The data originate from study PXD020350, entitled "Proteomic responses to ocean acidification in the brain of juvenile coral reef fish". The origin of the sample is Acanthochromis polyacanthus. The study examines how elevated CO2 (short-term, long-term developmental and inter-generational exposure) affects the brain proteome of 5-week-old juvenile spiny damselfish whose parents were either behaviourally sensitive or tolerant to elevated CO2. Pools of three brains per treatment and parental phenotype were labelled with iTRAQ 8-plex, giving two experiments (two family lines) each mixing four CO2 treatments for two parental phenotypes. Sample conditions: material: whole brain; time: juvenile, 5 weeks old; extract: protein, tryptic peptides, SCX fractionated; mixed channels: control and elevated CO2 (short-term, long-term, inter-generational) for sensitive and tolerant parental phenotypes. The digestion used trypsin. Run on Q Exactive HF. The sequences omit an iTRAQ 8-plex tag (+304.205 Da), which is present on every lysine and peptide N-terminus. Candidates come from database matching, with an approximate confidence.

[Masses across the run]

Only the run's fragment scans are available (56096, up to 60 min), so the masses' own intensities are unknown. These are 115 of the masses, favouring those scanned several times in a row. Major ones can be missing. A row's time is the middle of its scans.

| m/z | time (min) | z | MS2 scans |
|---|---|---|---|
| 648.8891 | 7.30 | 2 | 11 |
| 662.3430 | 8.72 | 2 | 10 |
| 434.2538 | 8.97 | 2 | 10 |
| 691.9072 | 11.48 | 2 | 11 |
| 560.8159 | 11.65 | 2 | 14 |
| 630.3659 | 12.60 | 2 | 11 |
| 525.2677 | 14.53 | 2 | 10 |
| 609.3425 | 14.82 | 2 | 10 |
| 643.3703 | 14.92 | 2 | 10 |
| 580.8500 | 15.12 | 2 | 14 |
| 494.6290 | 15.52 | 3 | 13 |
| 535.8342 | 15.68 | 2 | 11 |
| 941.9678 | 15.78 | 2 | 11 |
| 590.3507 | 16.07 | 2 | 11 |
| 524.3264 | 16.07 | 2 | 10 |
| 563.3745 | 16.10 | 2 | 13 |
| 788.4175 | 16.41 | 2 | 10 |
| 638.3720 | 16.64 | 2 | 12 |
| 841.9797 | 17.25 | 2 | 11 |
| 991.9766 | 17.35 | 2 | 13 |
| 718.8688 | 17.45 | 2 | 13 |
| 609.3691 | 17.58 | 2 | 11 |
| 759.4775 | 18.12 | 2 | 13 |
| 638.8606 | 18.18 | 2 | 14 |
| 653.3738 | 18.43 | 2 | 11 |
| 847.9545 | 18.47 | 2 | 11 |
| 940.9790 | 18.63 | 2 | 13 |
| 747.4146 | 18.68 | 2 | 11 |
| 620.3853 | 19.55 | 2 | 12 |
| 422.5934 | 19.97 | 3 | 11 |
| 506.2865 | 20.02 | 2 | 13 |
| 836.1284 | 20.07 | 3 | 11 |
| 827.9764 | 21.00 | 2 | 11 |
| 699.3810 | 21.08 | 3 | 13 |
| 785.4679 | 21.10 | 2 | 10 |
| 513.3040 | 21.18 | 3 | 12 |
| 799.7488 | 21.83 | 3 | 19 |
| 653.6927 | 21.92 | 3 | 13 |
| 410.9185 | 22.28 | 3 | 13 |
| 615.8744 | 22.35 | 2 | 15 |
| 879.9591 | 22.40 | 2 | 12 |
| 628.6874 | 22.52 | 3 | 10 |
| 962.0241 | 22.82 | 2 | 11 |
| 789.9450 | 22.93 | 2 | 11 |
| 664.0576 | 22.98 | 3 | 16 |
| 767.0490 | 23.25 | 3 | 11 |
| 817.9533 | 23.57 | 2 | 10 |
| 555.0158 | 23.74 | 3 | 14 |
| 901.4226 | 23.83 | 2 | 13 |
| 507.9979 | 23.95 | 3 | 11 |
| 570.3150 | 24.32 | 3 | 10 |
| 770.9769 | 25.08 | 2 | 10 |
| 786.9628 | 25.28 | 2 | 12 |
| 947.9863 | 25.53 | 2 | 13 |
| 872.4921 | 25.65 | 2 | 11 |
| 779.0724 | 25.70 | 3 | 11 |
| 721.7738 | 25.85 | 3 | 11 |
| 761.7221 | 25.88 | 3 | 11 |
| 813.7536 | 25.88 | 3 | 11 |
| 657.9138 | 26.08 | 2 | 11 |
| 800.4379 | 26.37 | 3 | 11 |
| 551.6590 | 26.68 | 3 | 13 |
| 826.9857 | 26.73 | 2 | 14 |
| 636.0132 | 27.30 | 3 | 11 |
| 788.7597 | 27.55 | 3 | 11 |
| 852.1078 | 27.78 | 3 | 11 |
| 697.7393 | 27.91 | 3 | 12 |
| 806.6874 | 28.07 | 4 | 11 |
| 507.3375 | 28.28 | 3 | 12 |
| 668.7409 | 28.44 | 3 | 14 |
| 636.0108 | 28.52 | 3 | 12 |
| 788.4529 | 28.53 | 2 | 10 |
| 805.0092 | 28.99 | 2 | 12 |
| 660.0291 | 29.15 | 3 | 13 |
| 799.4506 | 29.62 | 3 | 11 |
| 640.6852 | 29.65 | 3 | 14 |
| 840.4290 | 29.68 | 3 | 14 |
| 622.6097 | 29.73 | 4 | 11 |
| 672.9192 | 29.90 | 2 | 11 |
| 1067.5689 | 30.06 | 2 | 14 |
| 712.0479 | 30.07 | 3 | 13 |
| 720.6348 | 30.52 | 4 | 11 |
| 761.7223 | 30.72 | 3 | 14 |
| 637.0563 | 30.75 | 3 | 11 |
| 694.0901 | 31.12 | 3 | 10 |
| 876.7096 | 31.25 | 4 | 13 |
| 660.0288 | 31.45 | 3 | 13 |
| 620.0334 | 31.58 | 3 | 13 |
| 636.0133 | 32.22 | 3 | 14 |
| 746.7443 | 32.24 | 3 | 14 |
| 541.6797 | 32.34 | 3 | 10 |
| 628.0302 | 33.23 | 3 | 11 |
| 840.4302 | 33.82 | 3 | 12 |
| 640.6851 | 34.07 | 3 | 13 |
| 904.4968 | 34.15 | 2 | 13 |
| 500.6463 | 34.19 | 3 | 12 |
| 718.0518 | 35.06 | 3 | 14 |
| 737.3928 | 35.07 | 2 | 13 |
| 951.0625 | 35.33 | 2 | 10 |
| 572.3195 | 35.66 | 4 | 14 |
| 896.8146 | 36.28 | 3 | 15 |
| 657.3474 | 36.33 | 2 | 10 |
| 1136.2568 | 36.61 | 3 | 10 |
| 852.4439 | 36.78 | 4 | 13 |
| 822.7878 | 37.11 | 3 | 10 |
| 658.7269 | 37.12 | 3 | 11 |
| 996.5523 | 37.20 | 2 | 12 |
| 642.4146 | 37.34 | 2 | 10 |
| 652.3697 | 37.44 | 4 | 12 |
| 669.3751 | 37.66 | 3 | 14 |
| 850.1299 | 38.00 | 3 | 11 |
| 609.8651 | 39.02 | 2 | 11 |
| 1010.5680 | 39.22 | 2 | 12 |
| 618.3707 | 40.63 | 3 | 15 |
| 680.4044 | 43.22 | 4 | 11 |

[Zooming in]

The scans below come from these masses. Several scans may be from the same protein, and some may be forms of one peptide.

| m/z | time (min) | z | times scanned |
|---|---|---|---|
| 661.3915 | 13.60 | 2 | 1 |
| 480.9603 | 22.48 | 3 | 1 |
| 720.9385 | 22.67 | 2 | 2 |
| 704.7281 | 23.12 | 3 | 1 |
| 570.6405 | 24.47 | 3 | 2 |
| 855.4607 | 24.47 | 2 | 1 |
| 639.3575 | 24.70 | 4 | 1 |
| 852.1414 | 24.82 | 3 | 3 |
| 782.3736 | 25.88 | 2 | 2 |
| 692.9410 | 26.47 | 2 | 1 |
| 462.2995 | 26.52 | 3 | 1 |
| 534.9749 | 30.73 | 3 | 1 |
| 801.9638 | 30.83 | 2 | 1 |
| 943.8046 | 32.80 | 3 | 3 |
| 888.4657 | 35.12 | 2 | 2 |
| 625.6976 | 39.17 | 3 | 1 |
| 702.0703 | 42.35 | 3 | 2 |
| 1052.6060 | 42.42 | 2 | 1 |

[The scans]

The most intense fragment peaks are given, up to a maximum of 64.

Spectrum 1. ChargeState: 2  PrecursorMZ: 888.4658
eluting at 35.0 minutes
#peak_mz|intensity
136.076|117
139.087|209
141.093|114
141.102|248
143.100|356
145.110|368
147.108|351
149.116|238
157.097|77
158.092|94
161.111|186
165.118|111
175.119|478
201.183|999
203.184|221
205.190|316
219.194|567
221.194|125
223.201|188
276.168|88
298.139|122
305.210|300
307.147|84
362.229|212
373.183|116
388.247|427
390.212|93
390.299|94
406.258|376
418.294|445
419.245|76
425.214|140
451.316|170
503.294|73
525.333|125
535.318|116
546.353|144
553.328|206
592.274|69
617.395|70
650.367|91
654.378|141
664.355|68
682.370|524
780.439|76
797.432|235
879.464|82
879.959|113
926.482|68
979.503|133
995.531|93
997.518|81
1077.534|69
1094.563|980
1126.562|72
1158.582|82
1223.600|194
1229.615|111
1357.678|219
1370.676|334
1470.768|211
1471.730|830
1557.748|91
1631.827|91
First choice: TFEPAEFFINTR (0.99)
Source protein: Uncharacterized protein (A0A3Q1GUF5)
Peaks accounted for:
y9 1094.563
b3 682.370
y1 175.119
b1 406.258
y11 1370.676
cleaved tag 305.210
y6 797.432
b2 553.328
y10 1223.600
a3 654.378
b6 979.503
a2 525.333
internal-EPA 298.139
y3-NH3 373.183
b2-H2O 535.318
prec-NH3++ 879.959
y1-NH3 158.092
y3 390.212
y5 650.367
y2 276.168
prec-H2O++ 879.464
y8 997.518
y4 503.294
b7 1126.562
y9-NH3 1077.534
internal-PAEFF 592.274
y7 926.482
b3-H2O 664.355

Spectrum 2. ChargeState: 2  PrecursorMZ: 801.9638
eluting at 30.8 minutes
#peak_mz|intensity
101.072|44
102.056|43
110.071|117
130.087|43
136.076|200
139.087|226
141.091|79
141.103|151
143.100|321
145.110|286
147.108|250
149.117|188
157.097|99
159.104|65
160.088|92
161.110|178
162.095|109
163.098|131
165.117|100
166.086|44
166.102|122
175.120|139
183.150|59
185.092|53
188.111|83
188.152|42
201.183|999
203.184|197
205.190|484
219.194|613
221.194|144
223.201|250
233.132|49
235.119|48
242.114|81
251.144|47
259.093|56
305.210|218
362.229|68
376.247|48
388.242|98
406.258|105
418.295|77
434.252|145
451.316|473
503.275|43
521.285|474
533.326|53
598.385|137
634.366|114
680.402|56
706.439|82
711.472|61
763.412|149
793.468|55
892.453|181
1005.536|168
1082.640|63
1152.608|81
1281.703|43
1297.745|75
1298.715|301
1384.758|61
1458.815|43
First choice: TDIEELFK (0.99)
Source protein: 1-phosphatidylinositol 4,5-bisphosphate phosphodiesterase (A0A3Q1FEM6)
Peaks accounted for:
b2 521.285
y1 451.316
cleaved tag 305.210
b5 892.453
b6 1005.536
b4 763.412
y2 598.385
b3 634.366
b1 406.258
b7 1152.608
y6 1082.640
y3 711.472
Imm-E 102.056
b2-H2O 503.275

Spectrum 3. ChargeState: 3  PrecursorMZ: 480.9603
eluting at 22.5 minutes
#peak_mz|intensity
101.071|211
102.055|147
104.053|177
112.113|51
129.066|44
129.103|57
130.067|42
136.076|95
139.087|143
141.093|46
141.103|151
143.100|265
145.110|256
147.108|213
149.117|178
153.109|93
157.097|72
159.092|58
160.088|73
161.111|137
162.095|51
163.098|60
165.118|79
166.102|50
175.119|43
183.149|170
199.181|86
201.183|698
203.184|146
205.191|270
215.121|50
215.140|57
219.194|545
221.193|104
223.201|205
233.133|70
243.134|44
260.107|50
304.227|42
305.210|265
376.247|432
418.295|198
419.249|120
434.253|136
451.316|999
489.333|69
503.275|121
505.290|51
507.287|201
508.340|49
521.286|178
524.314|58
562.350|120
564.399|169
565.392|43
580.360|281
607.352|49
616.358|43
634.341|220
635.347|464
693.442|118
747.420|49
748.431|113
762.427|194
First choice: AMQIIEK (0.98)
Source protein: 1-phosphatidylinositol 4,5-bisphosphate phosphodiesterase (A0A3Q1FEM6)
Peaks accounted for:
y1 451.316
b3 635.347
b1 376.247
y2 580.360
cleaved tag 305.210
Imm-Q 101.071
b2 507.287
Imm-M 104.053
Imm-E 102.055
y2-H2O 562.350
y3 693.442
b4 748.431
y6-H2O++ 524.314
a3 607.352

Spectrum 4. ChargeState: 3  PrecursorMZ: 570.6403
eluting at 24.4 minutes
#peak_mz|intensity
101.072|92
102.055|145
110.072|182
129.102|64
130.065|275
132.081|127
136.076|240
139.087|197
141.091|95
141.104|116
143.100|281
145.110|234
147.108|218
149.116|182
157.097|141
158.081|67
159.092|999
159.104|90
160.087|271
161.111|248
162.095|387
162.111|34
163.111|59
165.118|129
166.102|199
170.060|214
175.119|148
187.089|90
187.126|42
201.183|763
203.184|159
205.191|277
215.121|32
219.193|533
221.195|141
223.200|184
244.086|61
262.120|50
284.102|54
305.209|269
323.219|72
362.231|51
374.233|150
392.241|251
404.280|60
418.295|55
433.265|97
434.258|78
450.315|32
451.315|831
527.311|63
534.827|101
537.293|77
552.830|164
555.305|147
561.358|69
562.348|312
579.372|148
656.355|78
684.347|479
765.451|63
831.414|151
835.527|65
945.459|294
First choice: SYEFNWQK (0.99)
Source protein: 1-phosphatidylinositol 4,5-bisphosphate phosphodiesterase (A0A3Q1FEM6)
Peaks accounted for:
Imm-W 159.092
y1 451.315
b3 684.347
y2-NH3 562.348
b5 945.459
cleaved tag 305.209
b1 392.241
Imm-Y 136.076
b4 831.414
y2 579.372
b2 555.305
Imm-E 102.055
Imm-Q 101.072
a3 656.355
b2-H2O 537.293
a2 527.311
y3 765.451

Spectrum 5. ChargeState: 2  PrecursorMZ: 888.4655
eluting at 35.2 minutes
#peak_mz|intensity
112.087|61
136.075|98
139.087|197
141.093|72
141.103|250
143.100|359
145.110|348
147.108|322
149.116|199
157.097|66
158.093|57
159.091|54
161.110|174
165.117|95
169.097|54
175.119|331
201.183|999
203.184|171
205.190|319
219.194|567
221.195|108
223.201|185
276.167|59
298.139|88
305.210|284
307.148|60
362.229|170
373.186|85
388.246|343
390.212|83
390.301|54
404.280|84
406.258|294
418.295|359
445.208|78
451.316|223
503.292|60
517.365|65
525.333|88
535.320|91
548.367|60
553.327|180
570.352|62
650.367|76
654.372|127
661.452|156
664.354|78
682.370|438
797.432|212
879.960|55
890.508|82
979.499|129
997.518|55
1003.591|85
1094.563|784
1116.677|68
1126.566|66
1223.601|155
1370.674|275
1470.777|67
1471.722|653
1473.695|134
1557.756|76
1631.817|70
Same precursor as scan 1 and at about the same time. The peaks in common include scan 1's y3, y4, y5, y6, y8, y9, y10 and y11.
First choice: TFEPAEFFINTR (0.99)
Source protein: Uncharacterized protein (A0A3Q1GUF5)
Peaks accounted for:
y9 1094.563
b3 682.370
y1 175.119
b1 406.258
y11 1370.674
y6 797.432
b2 553.327
y10 1223.601
b6 979.499
a3 654.372
b2-H2O 535.320
a2 525.333
internal-EPA 298.139
y3-NH3 373.186
y3 390.212
b3-H2O 664.354
internal-FEPA 445.208
y5 650.367
b7 1126.566
Imm-R-NH3 112.087
y4 503.292
y2 276.167
y1-NH3 158.093
prec-NH3++ 879.960
y8 997.518
Another precursor seems to contribute: LVGNMALLPLK (2+), giving y1 451.316, b2 517.365, y3 661.452, b6 890.508, b7 1003.591, b8 1116.677

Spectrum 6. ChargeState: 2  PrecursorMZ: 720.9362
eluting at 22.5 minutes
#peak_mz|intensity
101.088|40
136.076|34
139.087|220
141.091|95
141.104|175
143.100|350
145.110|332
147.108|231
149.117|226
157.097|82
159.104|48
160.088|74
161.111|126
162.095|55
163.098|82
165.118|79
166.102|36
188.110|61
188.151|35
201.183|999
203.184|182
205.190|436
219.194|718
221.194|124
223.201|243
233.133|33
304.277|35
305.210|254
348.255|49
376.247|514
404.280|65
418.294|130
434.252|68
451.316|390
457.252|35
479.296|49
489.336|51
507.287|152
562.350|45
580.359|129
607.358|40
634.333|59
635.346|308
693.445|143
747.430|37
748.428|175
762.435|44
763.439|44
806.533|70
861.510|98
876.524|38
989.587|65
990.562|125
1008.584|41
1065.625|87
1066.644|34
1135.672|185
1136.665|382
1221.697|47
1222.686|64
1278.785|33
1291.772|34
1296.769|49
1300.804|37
The same neutral mass as scan 3, at another charge and at about the same time. Recurring here: that scan's b1, b2, b3, b4, y1, y2 and y3.
First choice: AMQIIEK (0.99)
Source protein: 1-phosphatidylinositol 4,5-bisphosphate phosphodiesterase (A0A3Q1FEM6)
Peaks accounted for:
b1 376.247
y1 451.316
b3 635.346
cleaved tag 305.210
b4 748.428
b2 507.287
y3 693.445
y2 580.359
b6 990.562
b5 861.510
y6 1065.625
y4 806.533
a2 479.296
a1 348.255
y2-H2O 562.350
a3 607.358

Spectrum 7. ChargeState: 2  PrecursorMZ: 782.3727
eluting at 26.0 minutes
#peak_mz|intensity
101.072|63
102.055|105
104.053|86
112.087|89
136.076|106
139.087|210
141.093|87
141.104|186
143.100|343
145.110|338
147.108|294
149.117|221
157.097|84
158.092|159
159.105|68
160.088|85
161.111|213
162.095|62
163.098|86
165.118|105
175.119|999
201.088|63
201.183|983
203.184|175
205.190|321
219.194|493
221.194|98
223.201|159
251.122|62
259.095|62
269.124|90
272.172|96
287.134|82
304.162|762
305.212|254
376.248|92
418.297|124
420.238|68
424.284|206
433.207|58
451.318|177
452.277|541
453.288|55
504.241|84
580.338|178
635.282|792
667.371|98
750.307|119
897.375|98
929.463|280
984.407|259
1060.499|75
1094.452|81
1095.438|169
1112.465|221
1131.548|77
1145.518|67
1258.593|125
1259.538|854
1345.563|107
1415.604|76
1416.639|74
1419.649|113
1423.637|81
First choice: FQSFDMAEER (0.99)
Source protein: 1-phosphatidylinositol 4,5-bisphosphate phosphodiesterase (A0A3Q1FEM6)
Peaks accounted for:
y1 175.119
y5 635.282
y2 304.162
b1 452.277
b5 929.463
y8 984.407
cleaved tag 305.212
y9 1112.465
a1 424.284
b2 580.338
y9-NH3 1095.438
y1-NH3 158.092
y6 750.307
Imm-E 102.055
y7 897.375
b3 667.371
Imm-R-NH3 112.087
Imm-M 104.053
y4 504.241
y2-NH3 287.134
y9-H2O 1094.452
b7 1131.548
b6 1060.499
internal-AE 201.088
Imm-Q 101.072
y3 433.207

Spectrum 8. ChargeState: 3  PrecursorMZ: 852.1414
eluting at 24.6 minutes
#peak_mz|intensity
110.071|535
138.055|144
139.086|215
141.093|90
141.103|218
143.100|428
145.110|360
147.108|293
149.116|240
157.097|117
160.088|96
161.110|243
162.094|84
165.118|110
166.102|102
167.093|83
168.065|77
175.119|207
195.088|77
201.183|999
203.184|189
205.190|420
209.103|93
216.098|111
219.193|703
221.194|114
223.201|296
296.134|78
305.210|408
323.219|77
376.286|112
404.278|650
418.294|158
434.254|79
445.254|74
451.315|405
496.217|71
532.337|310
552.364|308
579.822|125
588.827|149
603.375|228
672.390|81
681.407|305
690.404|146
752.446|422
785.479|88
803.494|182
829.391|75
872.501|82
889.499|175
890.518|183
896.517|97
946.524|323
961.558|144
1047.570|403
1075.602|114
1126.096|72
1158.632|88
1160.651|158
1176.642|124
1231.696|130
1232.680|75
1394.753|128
First choice: VQASLSANTFAITGHAETK (0.99)
Source protein: Transcription factor BTF3 (A0A3Q1G7Y1)
Peaks accounted for:
b1 404.278
Imm-H 110.071
y4 752.446
cleaved tag 305.210
y1 451.315
y7 1047.570
y6 946.524
b2 532.337
y2 552.364
y3 681.407
b3 603.375
b6 890.518
b5 803.494
y5 889.499
y8 1160.651
b4 690.404
b7 961.558
y9 1231.696
b11 1394.753
b9 1176.642
b8 1075.602
a1 376.286
internal-NT 216.098
internal-HA 209.103
b5-H2O 785.479
b9-H2O 1158.632
internal-GH-CO 167.093
b6-H2O 872.501
b4-H2O 672.390
internal-TGH 296.134
internal-GH 195.088
y5++ 445.254

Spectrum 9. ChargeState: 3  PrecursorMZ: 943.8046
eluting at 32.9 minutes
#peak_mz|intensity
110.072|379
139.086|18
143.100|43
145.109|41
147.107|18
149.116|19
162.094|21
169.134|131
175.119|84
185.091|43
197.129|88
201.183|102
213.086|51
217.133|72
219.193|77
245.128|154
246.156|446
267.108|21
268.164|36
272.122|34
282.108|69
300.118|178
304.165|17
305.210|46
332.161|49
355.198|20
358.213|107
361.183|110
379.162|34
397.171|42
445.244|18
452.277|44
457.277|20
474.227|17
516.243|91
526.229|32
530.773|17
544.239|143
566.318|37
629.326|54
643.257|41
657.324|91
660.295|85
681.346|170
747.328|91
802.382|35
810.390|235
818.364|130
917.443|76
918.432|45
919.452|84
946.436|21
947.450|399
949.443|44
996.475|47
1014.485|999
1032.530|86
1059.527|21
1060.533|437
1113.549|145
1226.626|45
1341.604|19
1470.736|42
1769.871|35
First choice: FNDEHIPDSPFIVPVASPSDDAR (0.99)
Source protein: Uncharacterized protein (A0A3Q1GUF5)
Peaks accounted for:
y10 1014.485
y2 246.156
b6 1060.533
b5 947.450
Imm-H 110.072
b4 810.390
internal-PDS 300.118
b3 681.346
internal-PF 245.128
y11 1113.549
internal-PDSPF 544.239
internal-VP-CO 169.134
y8 818.364
y3 361.183
internal-PFI 358.213
y7 747.328
internal-PDSPFI 657.324
internal-VP 197.129
y6 660.295
y1 175.119
a5 919.452
y9 917.443
internal-PF-CO 217.133
internal-PDS-H2O 282.108
internal-PD 213.086
internal-SPF 332.161
y10-H2O 996.475
cleaved tag 305.210
y12 1226.626
b1 452.277
internal-SP 185.091
internal-PDSP 397.171
y14 1470.736
y6-NH3 643.257
b2 566.318
internal-PVA 268.164
b11++ 802.382
y17 1769.871
internal-SPS 272.122
internal-EH 267.108
internal-PFIV 457.277
internal-PVAS 355.198
internal-SPFI 445.244
b5++ 474.227
b6++ 530.773

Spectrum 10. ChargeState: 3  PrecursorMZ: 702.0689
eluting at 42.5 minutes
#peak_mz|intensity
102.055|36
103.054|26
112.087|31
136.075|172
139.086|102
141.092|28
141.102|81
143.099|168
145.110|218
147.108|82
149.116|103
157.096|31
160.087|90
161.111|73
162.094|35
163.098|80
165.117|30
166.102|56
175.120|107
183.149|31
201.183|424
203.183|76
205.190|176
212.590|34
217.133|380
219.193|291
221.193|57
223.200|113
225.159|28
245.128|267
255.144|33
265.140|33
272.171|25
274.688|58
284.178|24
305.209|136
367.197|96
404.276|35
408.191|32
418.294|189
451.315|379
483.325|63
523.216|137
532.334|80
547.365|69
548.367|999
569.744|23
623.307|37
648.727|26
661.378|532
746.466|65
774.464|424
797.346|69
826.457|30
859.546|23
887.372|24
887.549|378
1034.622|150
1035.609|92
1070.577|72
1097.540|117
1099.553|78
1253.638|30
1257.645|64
First choice: LNEILFPFYDPK (0.99)
Source protein: 1-phosphatidylinositol 4,5-bisphosphate phosphodiesterase (A0A3Q1FEM6)
Peaks accounted for:
y2 548.367
b3 661.378
b4 774.464
internal-FP-CO 217.133
y1 451.315
b5 887.549
internal-FP 245.128
b1 418.294
Imm-Y 136.075
b6 1034.622
internal-PFYD 523.216
cleaved tag 305.209
b2 532.334
y6 1070.577
a4 746.466
y2++ 274.688
Imm-E 102.055
internal-PFY 408.191
y4 826.457
a5 859.546

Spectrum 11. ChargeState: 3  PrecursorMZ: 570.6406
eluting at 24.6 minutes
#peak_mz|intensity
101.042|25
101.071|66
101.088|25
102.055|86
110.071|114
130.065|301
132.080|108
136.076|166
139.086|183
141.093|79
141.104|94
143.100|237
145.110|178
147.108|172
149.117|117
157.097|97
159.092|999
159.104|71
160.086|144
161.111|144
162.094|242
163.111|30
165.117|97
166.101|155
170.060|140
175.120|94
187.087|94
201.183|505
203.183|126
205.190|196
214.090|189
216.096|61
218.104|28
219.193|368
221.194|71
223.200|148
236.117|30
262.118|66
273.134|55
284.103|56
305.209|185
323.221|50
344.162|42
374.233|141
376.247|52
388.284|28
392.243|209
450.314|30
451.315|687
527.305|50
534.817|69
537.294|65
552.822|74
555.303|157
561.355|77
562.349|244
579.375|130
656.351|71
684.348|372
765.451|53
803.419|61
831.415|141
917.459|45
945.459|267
The same precursor as scan 4 and at about the same time. Recurring here: scan 4's b1, b2, b3, b4, b5, y1, y2 and y3.
First choice: SYEFNWQK (0.99)
Source protein: 1-phosphatidylinositol 4,5-bisphosphate phosphodiesterase (A0A3Q1FEM6)
Peaks accounted for:
Imm-W 159.092
y1 451.315
b3 684.348
b5 945.459
y2-NH3 562.349
b1 392.243
cleaved tag 305.209
Imm-Y 136.076
b2 555.303
b4 831.415
y2 579.375
Imm-E 102.055
a3 656.351
Imm-Q 101.071
b2-H2O 537.294
a4 803.419
y3 765.451
a2 527.305
a5 917.459

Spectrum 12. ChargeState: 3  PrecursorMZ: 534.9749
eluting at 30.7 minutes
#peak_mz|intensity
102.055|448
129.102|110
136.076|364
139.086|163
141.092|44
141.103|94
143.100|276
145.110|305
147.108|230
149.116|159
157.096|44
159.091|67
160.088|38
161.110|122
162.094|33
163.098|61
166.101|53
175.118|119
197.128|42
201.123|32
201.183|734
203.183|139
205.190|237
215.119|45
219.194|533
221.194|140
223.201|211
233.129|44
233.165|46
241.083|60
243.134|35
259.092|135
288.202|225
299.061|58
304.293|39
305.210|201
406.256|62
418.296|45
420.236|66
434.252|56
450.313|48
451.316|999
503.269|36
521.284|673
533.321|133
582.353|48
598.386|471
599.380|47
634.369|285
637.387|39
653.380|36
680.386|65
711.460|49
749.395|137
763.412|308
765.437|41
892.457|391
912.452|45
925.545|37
The same neutral mass as scan 2, in a different charge state and at about the same time. Recurring here: that scan's b1, b2, b3, b4, b5, y1, y2 and y3.
First choice: TDIEELFK (0.99)
Source protein: 1-phosphatidylinositol 4,5-bisphosphate phosphodiesterase (A0A3Q1FEM6)
Peaks accounted for:
y1 451.316
b2 521.284
y2 598.386
Imm-E 102.055
b5 892.457
b4 763.412
b3 634.369
cleaved tag 305.210
b1 406.256
y3 711.460
b2-H2O 503.269

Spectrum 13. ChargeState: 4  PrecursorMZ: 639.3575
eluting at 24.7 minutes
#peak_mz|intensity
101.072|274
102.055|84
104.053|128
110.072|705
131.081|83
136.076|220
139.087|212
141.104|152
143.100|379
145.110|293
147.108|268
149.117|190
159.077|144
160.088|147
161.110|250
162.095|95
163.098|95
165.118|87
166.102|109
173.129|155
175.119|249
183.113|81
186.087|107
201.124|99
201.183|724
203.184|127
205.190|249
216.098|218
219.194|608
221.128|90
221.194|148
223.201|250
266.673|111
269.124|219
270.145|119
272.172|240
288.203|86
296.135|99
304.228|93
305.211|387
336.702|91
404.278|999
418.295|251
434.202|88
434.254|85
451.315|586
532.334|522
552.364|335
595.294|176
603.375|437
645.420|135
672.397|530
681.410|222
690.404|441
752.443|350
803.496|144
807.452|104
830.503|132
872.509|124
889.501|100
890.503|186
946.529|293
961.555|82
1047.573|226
The same neutral mass as scan 8, at another charge and at about the same time. The peaks in common include that scan's b7, y1, y2, y3, y4, y5, y6 and y7.
First choice: VQASLSANTFAITGHAETK (0.99)
Source protein: Transcription factor BTF3 (A0A3Q1G7Y1)
Peaks accounted for:
b1 404.278
Imm-H 110.072
y1 451.315
b4-H2O 672.397
b2 532.334
b4 690.404
b3 603.375
cleaved tag 305.211
y4 752.443
y2 552.364
y6 946.529
Imm-Q 101.072
y7 1047.573
y3 681.410
internal-NT 216.098
internal-SL-CO 173.129
b5 803.496
internal-AS 159.077
b6-H2O 872.509
internal-AN 186.087
y5 889.501
internal-TGH 296.135
internal-SL 201.124
internal-ANTF 434.202
Imm-E 102.055
internal-AS-CO 131.081
b7 961.555
internal-SL-H2O 183.113

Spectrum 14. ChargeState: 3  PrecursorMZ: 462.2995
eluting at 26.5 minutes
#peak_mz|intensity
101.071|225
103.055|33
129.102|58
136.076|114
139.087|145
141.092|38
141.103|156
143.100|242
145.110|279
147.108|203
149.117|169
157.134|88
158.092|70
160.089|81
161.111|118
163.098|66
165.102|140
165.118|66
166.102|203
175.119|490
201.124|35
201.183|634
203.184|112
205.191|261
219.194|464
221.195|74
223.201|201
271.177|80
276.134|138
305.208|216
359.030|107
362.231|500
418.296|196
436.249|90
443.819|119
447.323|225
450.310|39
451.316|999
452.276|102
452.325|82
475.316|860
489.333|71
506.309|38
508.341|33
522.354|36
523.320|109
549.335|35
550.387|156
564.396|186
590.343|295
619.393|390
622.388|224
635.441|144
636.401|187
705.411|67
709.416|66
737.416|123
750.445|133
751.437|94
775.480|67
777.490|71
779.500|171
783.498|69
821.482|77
First choice: GIFQALK (0.90)
Source protein: 1-phosphatidylinositol 4,5-bisphosphate phosphodiesterase (A0A3Q1FEM6)
Peaks accounted for:
y1 451.316
b2 475.316
b1 362.231
a2 447.323
Imm-Q 101.071
b3 622.388
y2 564.396
y3 635.441
b4 750.445
b5 821.482

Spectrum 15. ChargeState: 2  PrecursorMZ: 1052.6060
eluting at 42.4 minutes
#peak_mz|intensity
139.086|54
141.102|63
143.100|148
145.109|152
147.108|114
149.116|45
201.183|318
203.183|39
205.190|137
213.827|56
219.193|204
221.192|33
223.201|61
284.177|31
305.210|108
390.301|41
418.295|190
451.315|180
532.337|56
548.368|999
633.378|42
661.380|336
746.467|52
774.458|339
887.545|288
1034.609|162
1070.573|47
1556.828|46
Same neutral mass as scan 10, at another charge and at about the same time. The peaks in common include that scan's b2, b3, b4, b5, b6, y1, y2 and y6.
First choice: LNEILFPFYDPK (0.90)
Source protein: 1-phosphatidylinositol 4,5-bisphosphate phosphodiesterase (A0A3Q1FEM6)
Peaks accounted for:
y2 548.368
b4 774.458
b3 661.380
b5 887.545
b1 418.295
y1 451.315
b6 1034.609
cleaved tag 305.210
b2 532.337
a4 746.467
y6 1070.573
b10 1556.828
a3 633.378
a1 390.301

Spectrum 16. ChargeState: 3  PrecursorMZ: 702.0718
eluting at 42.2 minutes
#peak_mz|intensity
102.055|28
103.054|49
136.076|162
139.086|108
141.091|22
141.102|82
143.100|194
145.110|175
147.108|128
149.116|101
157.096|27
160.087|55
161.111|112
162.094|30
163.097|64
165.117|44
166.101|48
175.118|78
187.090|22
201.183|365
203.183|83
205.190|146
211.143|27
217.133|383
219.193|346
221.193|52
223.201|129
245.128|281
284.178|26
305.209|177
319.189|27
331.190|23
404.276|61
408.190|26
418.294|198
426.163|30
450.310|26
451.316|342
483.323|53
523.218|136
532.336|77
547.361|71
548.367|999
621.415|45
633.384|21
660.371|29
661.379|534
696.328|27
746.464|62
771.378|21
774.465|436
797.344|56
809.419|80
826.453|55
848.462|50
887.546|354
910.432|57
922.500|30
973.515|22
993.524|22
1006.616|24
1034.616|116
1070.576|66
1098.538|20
The same neutral mass as scan 15, in a different charge state and at about the same time. Shared peaks include scan 15's b2, b3, b4, b5, b6, y1, y2 and y6.
First choice: LNEILFPFYDPK (0.99)
Source protein: 1-phosphatidylinositol 4,5-bisphosphate phosphodiesterase (A0A3Q1FEM6)
Peaks accounted for:
y2 548.367
b3 661.379
b4 774.465
internal-FP-CO 217.133
b5 887.546
y1 451.316
internal-FP 245.128
b1 418.294
cleaved tag 305.209
Imm-Y 136.076
internal-PFYD 523.218
b6 1034.616
b2 532.336
y6 1070.576
a4 746.464
y4 826.453
internal-FYD 426.163
Imm-E 102.055
internal-PFY 408.190
a6 1006.616
y5 973.515
a3 633.384

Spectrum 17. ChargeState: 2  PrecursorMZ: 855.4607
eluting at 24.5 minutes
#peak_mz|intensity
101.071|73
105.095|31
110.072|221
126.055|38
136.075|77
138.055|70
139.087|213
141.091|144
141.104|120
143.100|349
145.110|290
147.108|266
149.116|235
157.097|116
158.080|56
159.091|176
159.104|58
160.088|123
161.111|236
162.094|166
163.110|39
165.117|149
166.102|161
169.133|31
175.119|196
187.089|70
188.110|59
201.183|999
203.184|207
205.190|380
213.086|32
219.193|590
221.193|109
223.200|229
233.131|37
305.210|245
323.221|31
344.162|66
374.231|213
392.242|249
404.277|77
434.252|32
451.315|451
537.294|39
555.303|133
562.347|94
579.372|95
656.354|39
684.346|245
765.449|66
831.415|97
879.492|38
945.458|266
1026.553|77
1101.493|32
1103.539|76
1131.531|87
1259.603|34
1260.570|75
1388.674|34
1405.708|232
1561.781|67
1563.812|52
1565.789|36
Same neutral mass as scan 11, at another charge and at about the same time. Recurring here: scan 11's b1, b2, b3, b4, b5, y1, y2 and y3.
First choice: SYEFNWQK (0.99)
Source protein: 1-phosphatidylinositol 4,5-bisphosphate phosphodiesterase (A0A3Q1FEM6)
Peaks accounted for:
y1 451.315
b5 945.458
b1 392.242
cleaved tag 305.210
b3 684.346
Imm-W 159.091
b2 555.303
b4 831.415
y2 579.372
y2-NH3 562.347
b6 1131.531
y5 1026.553
Imm-Y 136.075
a6 1103.539
Imm-Q 101.071
y3 765.449
b2-H2O 537.294
a3 656.354
y4 879.492

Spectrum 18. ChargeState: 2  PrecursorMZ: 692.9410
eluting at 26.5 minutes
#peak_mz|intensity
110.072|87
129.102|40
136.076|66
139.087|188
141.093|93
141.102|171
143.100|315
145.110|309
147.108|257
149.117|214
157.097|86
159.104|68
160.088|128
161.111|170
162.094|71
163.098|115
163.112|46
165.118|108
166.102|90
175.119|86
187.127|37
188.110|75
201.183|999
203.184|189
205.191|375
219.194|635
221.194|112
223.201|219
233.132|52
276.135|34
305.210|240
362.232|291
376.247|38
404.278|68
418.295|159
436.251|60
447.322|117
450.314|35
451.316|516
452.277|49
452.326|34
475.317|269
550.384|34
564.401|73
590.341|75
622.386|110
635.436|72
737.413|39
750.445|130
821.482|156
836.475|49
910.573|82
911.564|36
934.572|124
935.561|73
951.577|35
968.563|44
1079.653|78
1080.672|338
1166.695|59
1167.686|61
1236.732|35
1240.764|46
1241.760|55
The same neutral mass as scan 14, in a different charge state and at about the same time. Recurring here: scan 14's b1, b2, b3, b4, b5, y1, y2 and y3.
First choice: GIFQALK (0.99)
Source protein: 1-phosphatidylinositol 4,5-bisphosphate phosphodiesterase (A0A3Q1FEM6)
Peaks accounted for:
y1 451.316
b1 362.232
b2 475.317
cleaved tag 305.210
b5 821.482
b4 750.445
b6 934.572
a2 447.322
b3 622.386
y5 910.573
y2 564.401
y3 635.436

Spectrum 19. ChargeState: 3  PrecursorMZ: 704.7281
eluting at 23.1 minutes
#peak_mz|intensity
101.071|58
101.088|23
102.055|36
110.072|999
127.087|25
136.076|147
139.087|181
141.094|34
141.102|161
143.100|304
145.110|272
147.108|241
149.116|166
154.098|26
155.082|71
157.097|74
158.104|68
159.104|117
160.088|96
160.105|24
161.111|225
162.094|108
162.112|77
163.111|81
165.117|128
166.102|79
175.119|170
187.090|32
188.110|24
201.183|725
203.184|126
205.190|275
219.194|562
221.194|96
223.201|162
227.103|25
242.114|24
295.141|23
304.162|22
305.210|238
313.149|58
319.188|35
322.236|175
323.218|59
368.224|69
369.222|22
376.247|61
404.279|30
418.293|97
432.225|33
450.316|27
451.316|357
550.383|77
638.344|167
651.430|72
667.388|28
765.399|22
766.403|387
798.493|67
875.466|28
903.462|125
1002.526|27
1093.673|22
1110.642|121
First choice: FADQHVPGSAFTVK (0.98)
Source protein: Uncharacterized protein (A0A3Q1GUF5)
Peaks accounted for:
Imm-H 110.072
b4 766.403
y1 451.316
cleaved tag 305.210
b3 638.344
b5 903.462
y8 1110.642
y2 550.383
y3 651.430
y4 798.493
internal-PGSA 313.149
Imm-Q 101.071
a5 875.466
b6 1002.526
internal-PGS 242.114

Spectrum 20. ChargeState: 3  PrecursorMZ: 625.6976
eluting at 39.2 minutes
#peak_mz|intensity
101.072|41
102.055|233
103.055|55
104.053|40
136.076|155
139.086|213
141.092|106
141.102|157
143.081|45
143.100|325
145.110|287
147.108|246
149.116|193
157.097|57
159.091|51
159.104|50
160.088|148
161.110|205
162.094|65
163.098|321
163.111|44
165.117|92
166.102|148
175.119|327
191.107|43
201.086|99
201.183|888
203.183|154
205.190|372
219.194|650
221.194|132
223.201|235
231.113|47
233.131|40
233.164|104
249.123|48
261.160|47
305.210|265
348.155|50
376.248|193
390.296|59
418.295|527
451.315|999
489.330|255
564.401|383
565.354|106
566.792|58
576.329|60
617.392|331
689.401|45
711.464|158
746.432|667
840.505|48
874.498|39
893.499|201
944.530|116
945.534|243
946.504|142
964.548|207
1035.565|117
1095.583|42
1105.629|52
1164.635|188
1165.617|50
First choice: LAQEFAAEFLK (0.99)
Source protein: Centrosomal protein 170Bb (A0A3Q1GPW5)
Peaks accounted for:
y1 451.315
b4 746.432
b1 418.295
y2 564.401
b3 617.392
cleaved tag 305.210
b2 489.330
Imm-E 102.055
b6 964.548
b5 893.499
b8 1164.635
y3 711.464
b7 1035.565
a1 390.296
internal-EFA 348.155
y4 840.505
Imm-Q 101.072

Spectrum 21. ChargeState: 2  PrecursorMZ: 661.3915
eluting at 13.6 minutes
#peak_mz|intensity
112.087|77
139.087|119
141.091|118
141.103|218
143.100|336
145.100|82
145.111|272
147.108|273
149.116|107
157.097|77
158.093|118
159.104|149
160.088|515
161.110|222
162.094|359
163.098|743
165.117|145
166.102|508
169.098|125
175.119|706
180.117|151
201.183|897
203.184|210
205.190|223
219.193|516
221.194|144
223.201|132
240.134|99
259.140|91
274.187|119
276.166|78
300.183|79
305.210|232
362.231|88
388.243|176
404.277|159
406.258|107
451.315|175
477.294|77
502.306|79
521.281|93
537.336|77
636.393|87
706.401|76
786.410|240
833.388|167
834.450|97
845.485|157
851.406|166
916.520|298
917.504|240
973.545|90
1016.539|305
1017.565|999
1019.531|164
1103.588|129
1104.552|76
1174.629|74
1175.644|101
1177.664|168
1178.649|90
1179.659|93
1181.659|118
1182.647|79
First choice: TATQQVLTR (0.90)
Source protein: Centrosomal protein 170Bb (A0A3Q1GPW5)
Peaks accounted for:
y1 175.119
y8 916.520
cleaved tag 305.210
y7 845.485
y1-NH3 158.093
b1 406.258
b5 834.450
y2-NH3 259.140
y5-NH3++ 300.183
y2 276.166
Imm-R-NH3 112.087
b2 477.294
b4 706.401

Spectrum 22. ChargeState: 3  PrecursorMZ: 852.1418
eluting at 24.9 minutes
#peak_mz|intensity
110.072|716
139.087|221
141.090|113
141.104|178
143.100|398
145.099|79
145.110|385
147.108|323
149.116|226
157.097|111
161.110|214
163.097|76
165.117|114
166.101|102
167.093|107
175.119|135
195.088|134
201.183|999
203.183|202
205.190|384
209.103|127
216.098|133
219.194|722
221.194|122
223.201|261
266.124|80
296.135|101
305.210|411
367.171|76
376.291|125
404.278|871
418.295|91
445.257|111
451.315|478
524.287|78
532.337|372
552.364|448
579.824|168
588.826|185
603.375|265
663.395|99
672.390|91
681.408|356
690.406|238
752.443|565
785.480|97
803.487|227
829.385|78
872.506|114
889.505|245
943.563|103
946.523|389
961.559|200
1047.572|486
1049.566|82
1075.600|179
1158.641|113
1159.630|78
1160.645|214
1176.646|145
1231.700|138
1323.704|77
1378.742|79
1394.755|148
The same precursor as scan 8 and at about the same time. Recurring here: scan 8's y3, y4, y5, y5++, y6, y7, y8 and y9.
First choice: VQASLSANTFAITGHAETK (0.99)
Source protein: Transcription factor BTF3 (A0A3Q1G7Y1)
Peaks accounted for:
b1 404.278
Imm-H 110.072
y4 752.443
y7 1047.572
y1 451.315
y2 552.364
cleaved tag 305.210
y6 946.523
b2 532.337
y3 681.408
b3 603.375
y5 889.505
b4 690.406
b5 803.487
y8 1160.645
b7 961.559
b8 1075.600
b11 1394.755
b9 1176.646
y9 1231.700
internal-GH 195.088
internal-NT 216.098
internal-HA 209.103
a1 376.291
b6-H2O 872.506
b9-H2O 1158.641
y5++ 445.257
internal-GH-CO 167.093
b7-H2O 943.563
internal-TGH 296.135
y3-H2O 663.395
b5-H2O 785.480
b4-H2O 672.390
internal-GHA 266.124
y10 1378.742
y7++ 524.287
b9-NH3 1159.630
b10 1323.704
internal-TGHA 367.171

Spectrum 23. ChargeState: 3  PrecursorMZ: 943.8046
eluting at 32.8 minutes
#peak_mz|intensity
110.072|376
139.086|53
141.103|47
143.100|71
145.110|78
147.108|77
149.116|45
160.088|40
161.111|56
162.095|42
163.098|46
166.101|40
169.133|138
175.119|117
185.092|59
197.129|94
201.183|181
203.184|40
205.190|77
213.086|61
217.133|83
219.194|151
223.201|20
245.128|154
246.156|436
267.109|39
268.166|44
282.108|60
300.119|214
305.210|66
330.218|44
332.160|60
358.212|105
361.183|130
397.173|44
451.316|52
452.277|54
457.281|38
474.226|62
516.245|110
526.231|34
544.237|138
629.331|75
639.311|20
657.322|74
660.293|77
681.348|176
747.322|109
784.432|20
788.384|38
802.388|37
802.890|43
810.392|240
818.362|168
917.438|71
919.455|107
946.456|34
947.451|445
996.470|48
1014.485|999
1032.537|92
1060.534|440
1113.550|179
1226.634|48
Same precursor as scan 9 and at about the same time. Shared peaks include scan 9's y3, y6, y7, y8, y9, y10, y11 and y12.
First choice: FNDEHIPDSPFIVPVASPSDDAR (0.99)
Source protein: Uncharacterized protein (A0A3Q1GUF5)
Peaks accounted for:
y10 1014.485
b5 947.451
b6 1060.534
y2 246.156
Imm-H 110.072
b4 810.392
internal-PDS 300.119
y11 1113.550
b3 681.348
y8 818.362
internal-PF 245.128
internal-VP-CO 169.133
internal-PDSPF 544.237
y3 361.183
y1 175.119
y7 747.322
a5 919.455
internal-PFI 358.212
internal-VP 197.129
a6 1032.537
internal-PF-CO 217.133
y6 660.293
internal-PDSPFI 657.322
y9 917.438
cleaved tag 305.210
b5++ 474.226
internal-PD 213.086
internal-PDS-H2O 282.108
internal-SPF 332.160
internal-SP 185.092
b1 452.277
y12 1226.634
y10-H2O 996.470
internal-PVA 268.166
internal-PDSP 397.173
b11++ isotope 802.890
internal-EH 267.109
internal-PFIV 457.281
b11++ 802.388

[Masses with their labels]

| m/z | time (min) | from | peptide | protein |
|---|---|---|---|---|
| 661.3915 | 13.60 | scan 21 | TATQQVLTR | Centrosomal protein 170Bb (A0A3Q1GPW5) |
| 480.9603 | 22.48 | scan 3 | AMQIIEK | 1-phosphatidylinositol 4,5-bisphosphate phosphodiesterase (A0A3Q1FEM6) |
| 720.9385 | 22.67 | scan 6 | AMQIIEK | 1-phosphatidylinositol 4,5-bisphosphate phosphodiesterase (A0A3Q1FEM6) |
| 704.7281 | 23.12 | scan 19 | FADQHVPGSAFTVK | Uncharacterized protein (A0A3Q1GUF5) |
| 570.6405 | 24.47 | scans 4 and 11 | SYEFNWQK | 1-phosphatidylinositol 4,5-bisphosphate phosphodiesterase (A0A3Q1FEM6) |
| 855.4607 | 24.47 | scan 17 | SYEFNWQK | 1-phosphatidylinositol 4,5-bisphosphate phosphodiesterase (A0A3Q1FEM6) |
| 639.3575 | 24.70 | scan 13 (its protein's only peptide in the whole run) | VQASLSANTFAITGHAETK | Transcription factor BTF3 (A0A3Q1G7Y1) (rests on one peptide) |
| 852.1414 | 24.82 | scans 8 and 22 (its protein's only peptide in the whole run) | VQASLSANTFAITGHAETK | Transcription factor BTF3 (A0A3Q1G7Y1) (rests on one peptide) |
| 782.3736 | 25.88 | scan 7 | FQSFDMAEER | 1-phosphatidylinositol 4,5-bisphosphate phosphodiesterase (A0A3Q1FEM6) |
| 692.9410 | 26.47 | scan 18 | GIFQALK | 1-phosphatidylinositol 4,5-bisphosphate phosphodiesterase (A0A3Q1FEM6) |
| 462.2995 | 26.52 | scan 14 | GIFQALK | 1-phosphatidylinositol 4,5-bisphosphate phosphodiesterase (A0A3Q1FEM6) |
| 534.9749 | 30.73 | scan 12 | TDIEELFK | 1-phosphatidylinositol 4,5-bisphosphate phosphodiesterase (A0A3Q1FEM6) |
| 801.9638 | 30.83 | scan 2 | TDIEELFK | 1-phosphatidylinositol 4,5-bisphosphate phosphodiesterase (A0A3Q1FEM6) |
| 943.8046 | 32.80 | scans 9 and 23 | FNDEHIPDSPFIVPVASPSDDAR | Uncharacterized protein (A0A3Q1GUF5) |
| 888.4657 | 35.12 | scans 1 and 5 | TFEPAEFFINTR | Uncharacterized protein (A0A3Q1GUF5) |
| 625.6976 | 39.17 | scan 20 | LAQEFAAEFLK | Centrosomal protein 170Bb (A0A3Q1GPW5) |
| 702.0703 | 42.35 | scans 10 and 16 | LNEILFPFYDPK | 1-phosphatidylinositol 4,5-bisphosphate phosphodiesterase (A0A3Q1FEM6) |
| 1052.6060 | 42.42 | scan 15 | LNEILFPFYDPK | 1-phosphatidylinositol 4,5-bisphosphate phosphodiesterase (A0A3Q1FEM6) |

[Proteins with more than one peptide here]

- Scans 1, 5, 9, 19 and 23: 3 peptides of Uncharacterized protein (A0A3Q1GUF5). These scans cover residues 253-264, 311-324 and 502-524 of its 835 residues.
- Scans 2, 3, 4, 6, 7, 10, 11, 12, 14, 15, 16, 17 and 18: 6 peptides of 1-phosphatidylinositol 4,5-bisphosphate phosphodiesterase (A0A3Q1FEM6). These scans cover residues 4-11, 181-187, 220-227, 255-266, 268-274 and 626-635 of its 1241 residues.
- Scans 20 and 21: 2 peptides of Centrosomal protein 170Bb (A0A3Q1GPW5). These scans cover residues 578-588 and 1254-1262 of its 1719 residues.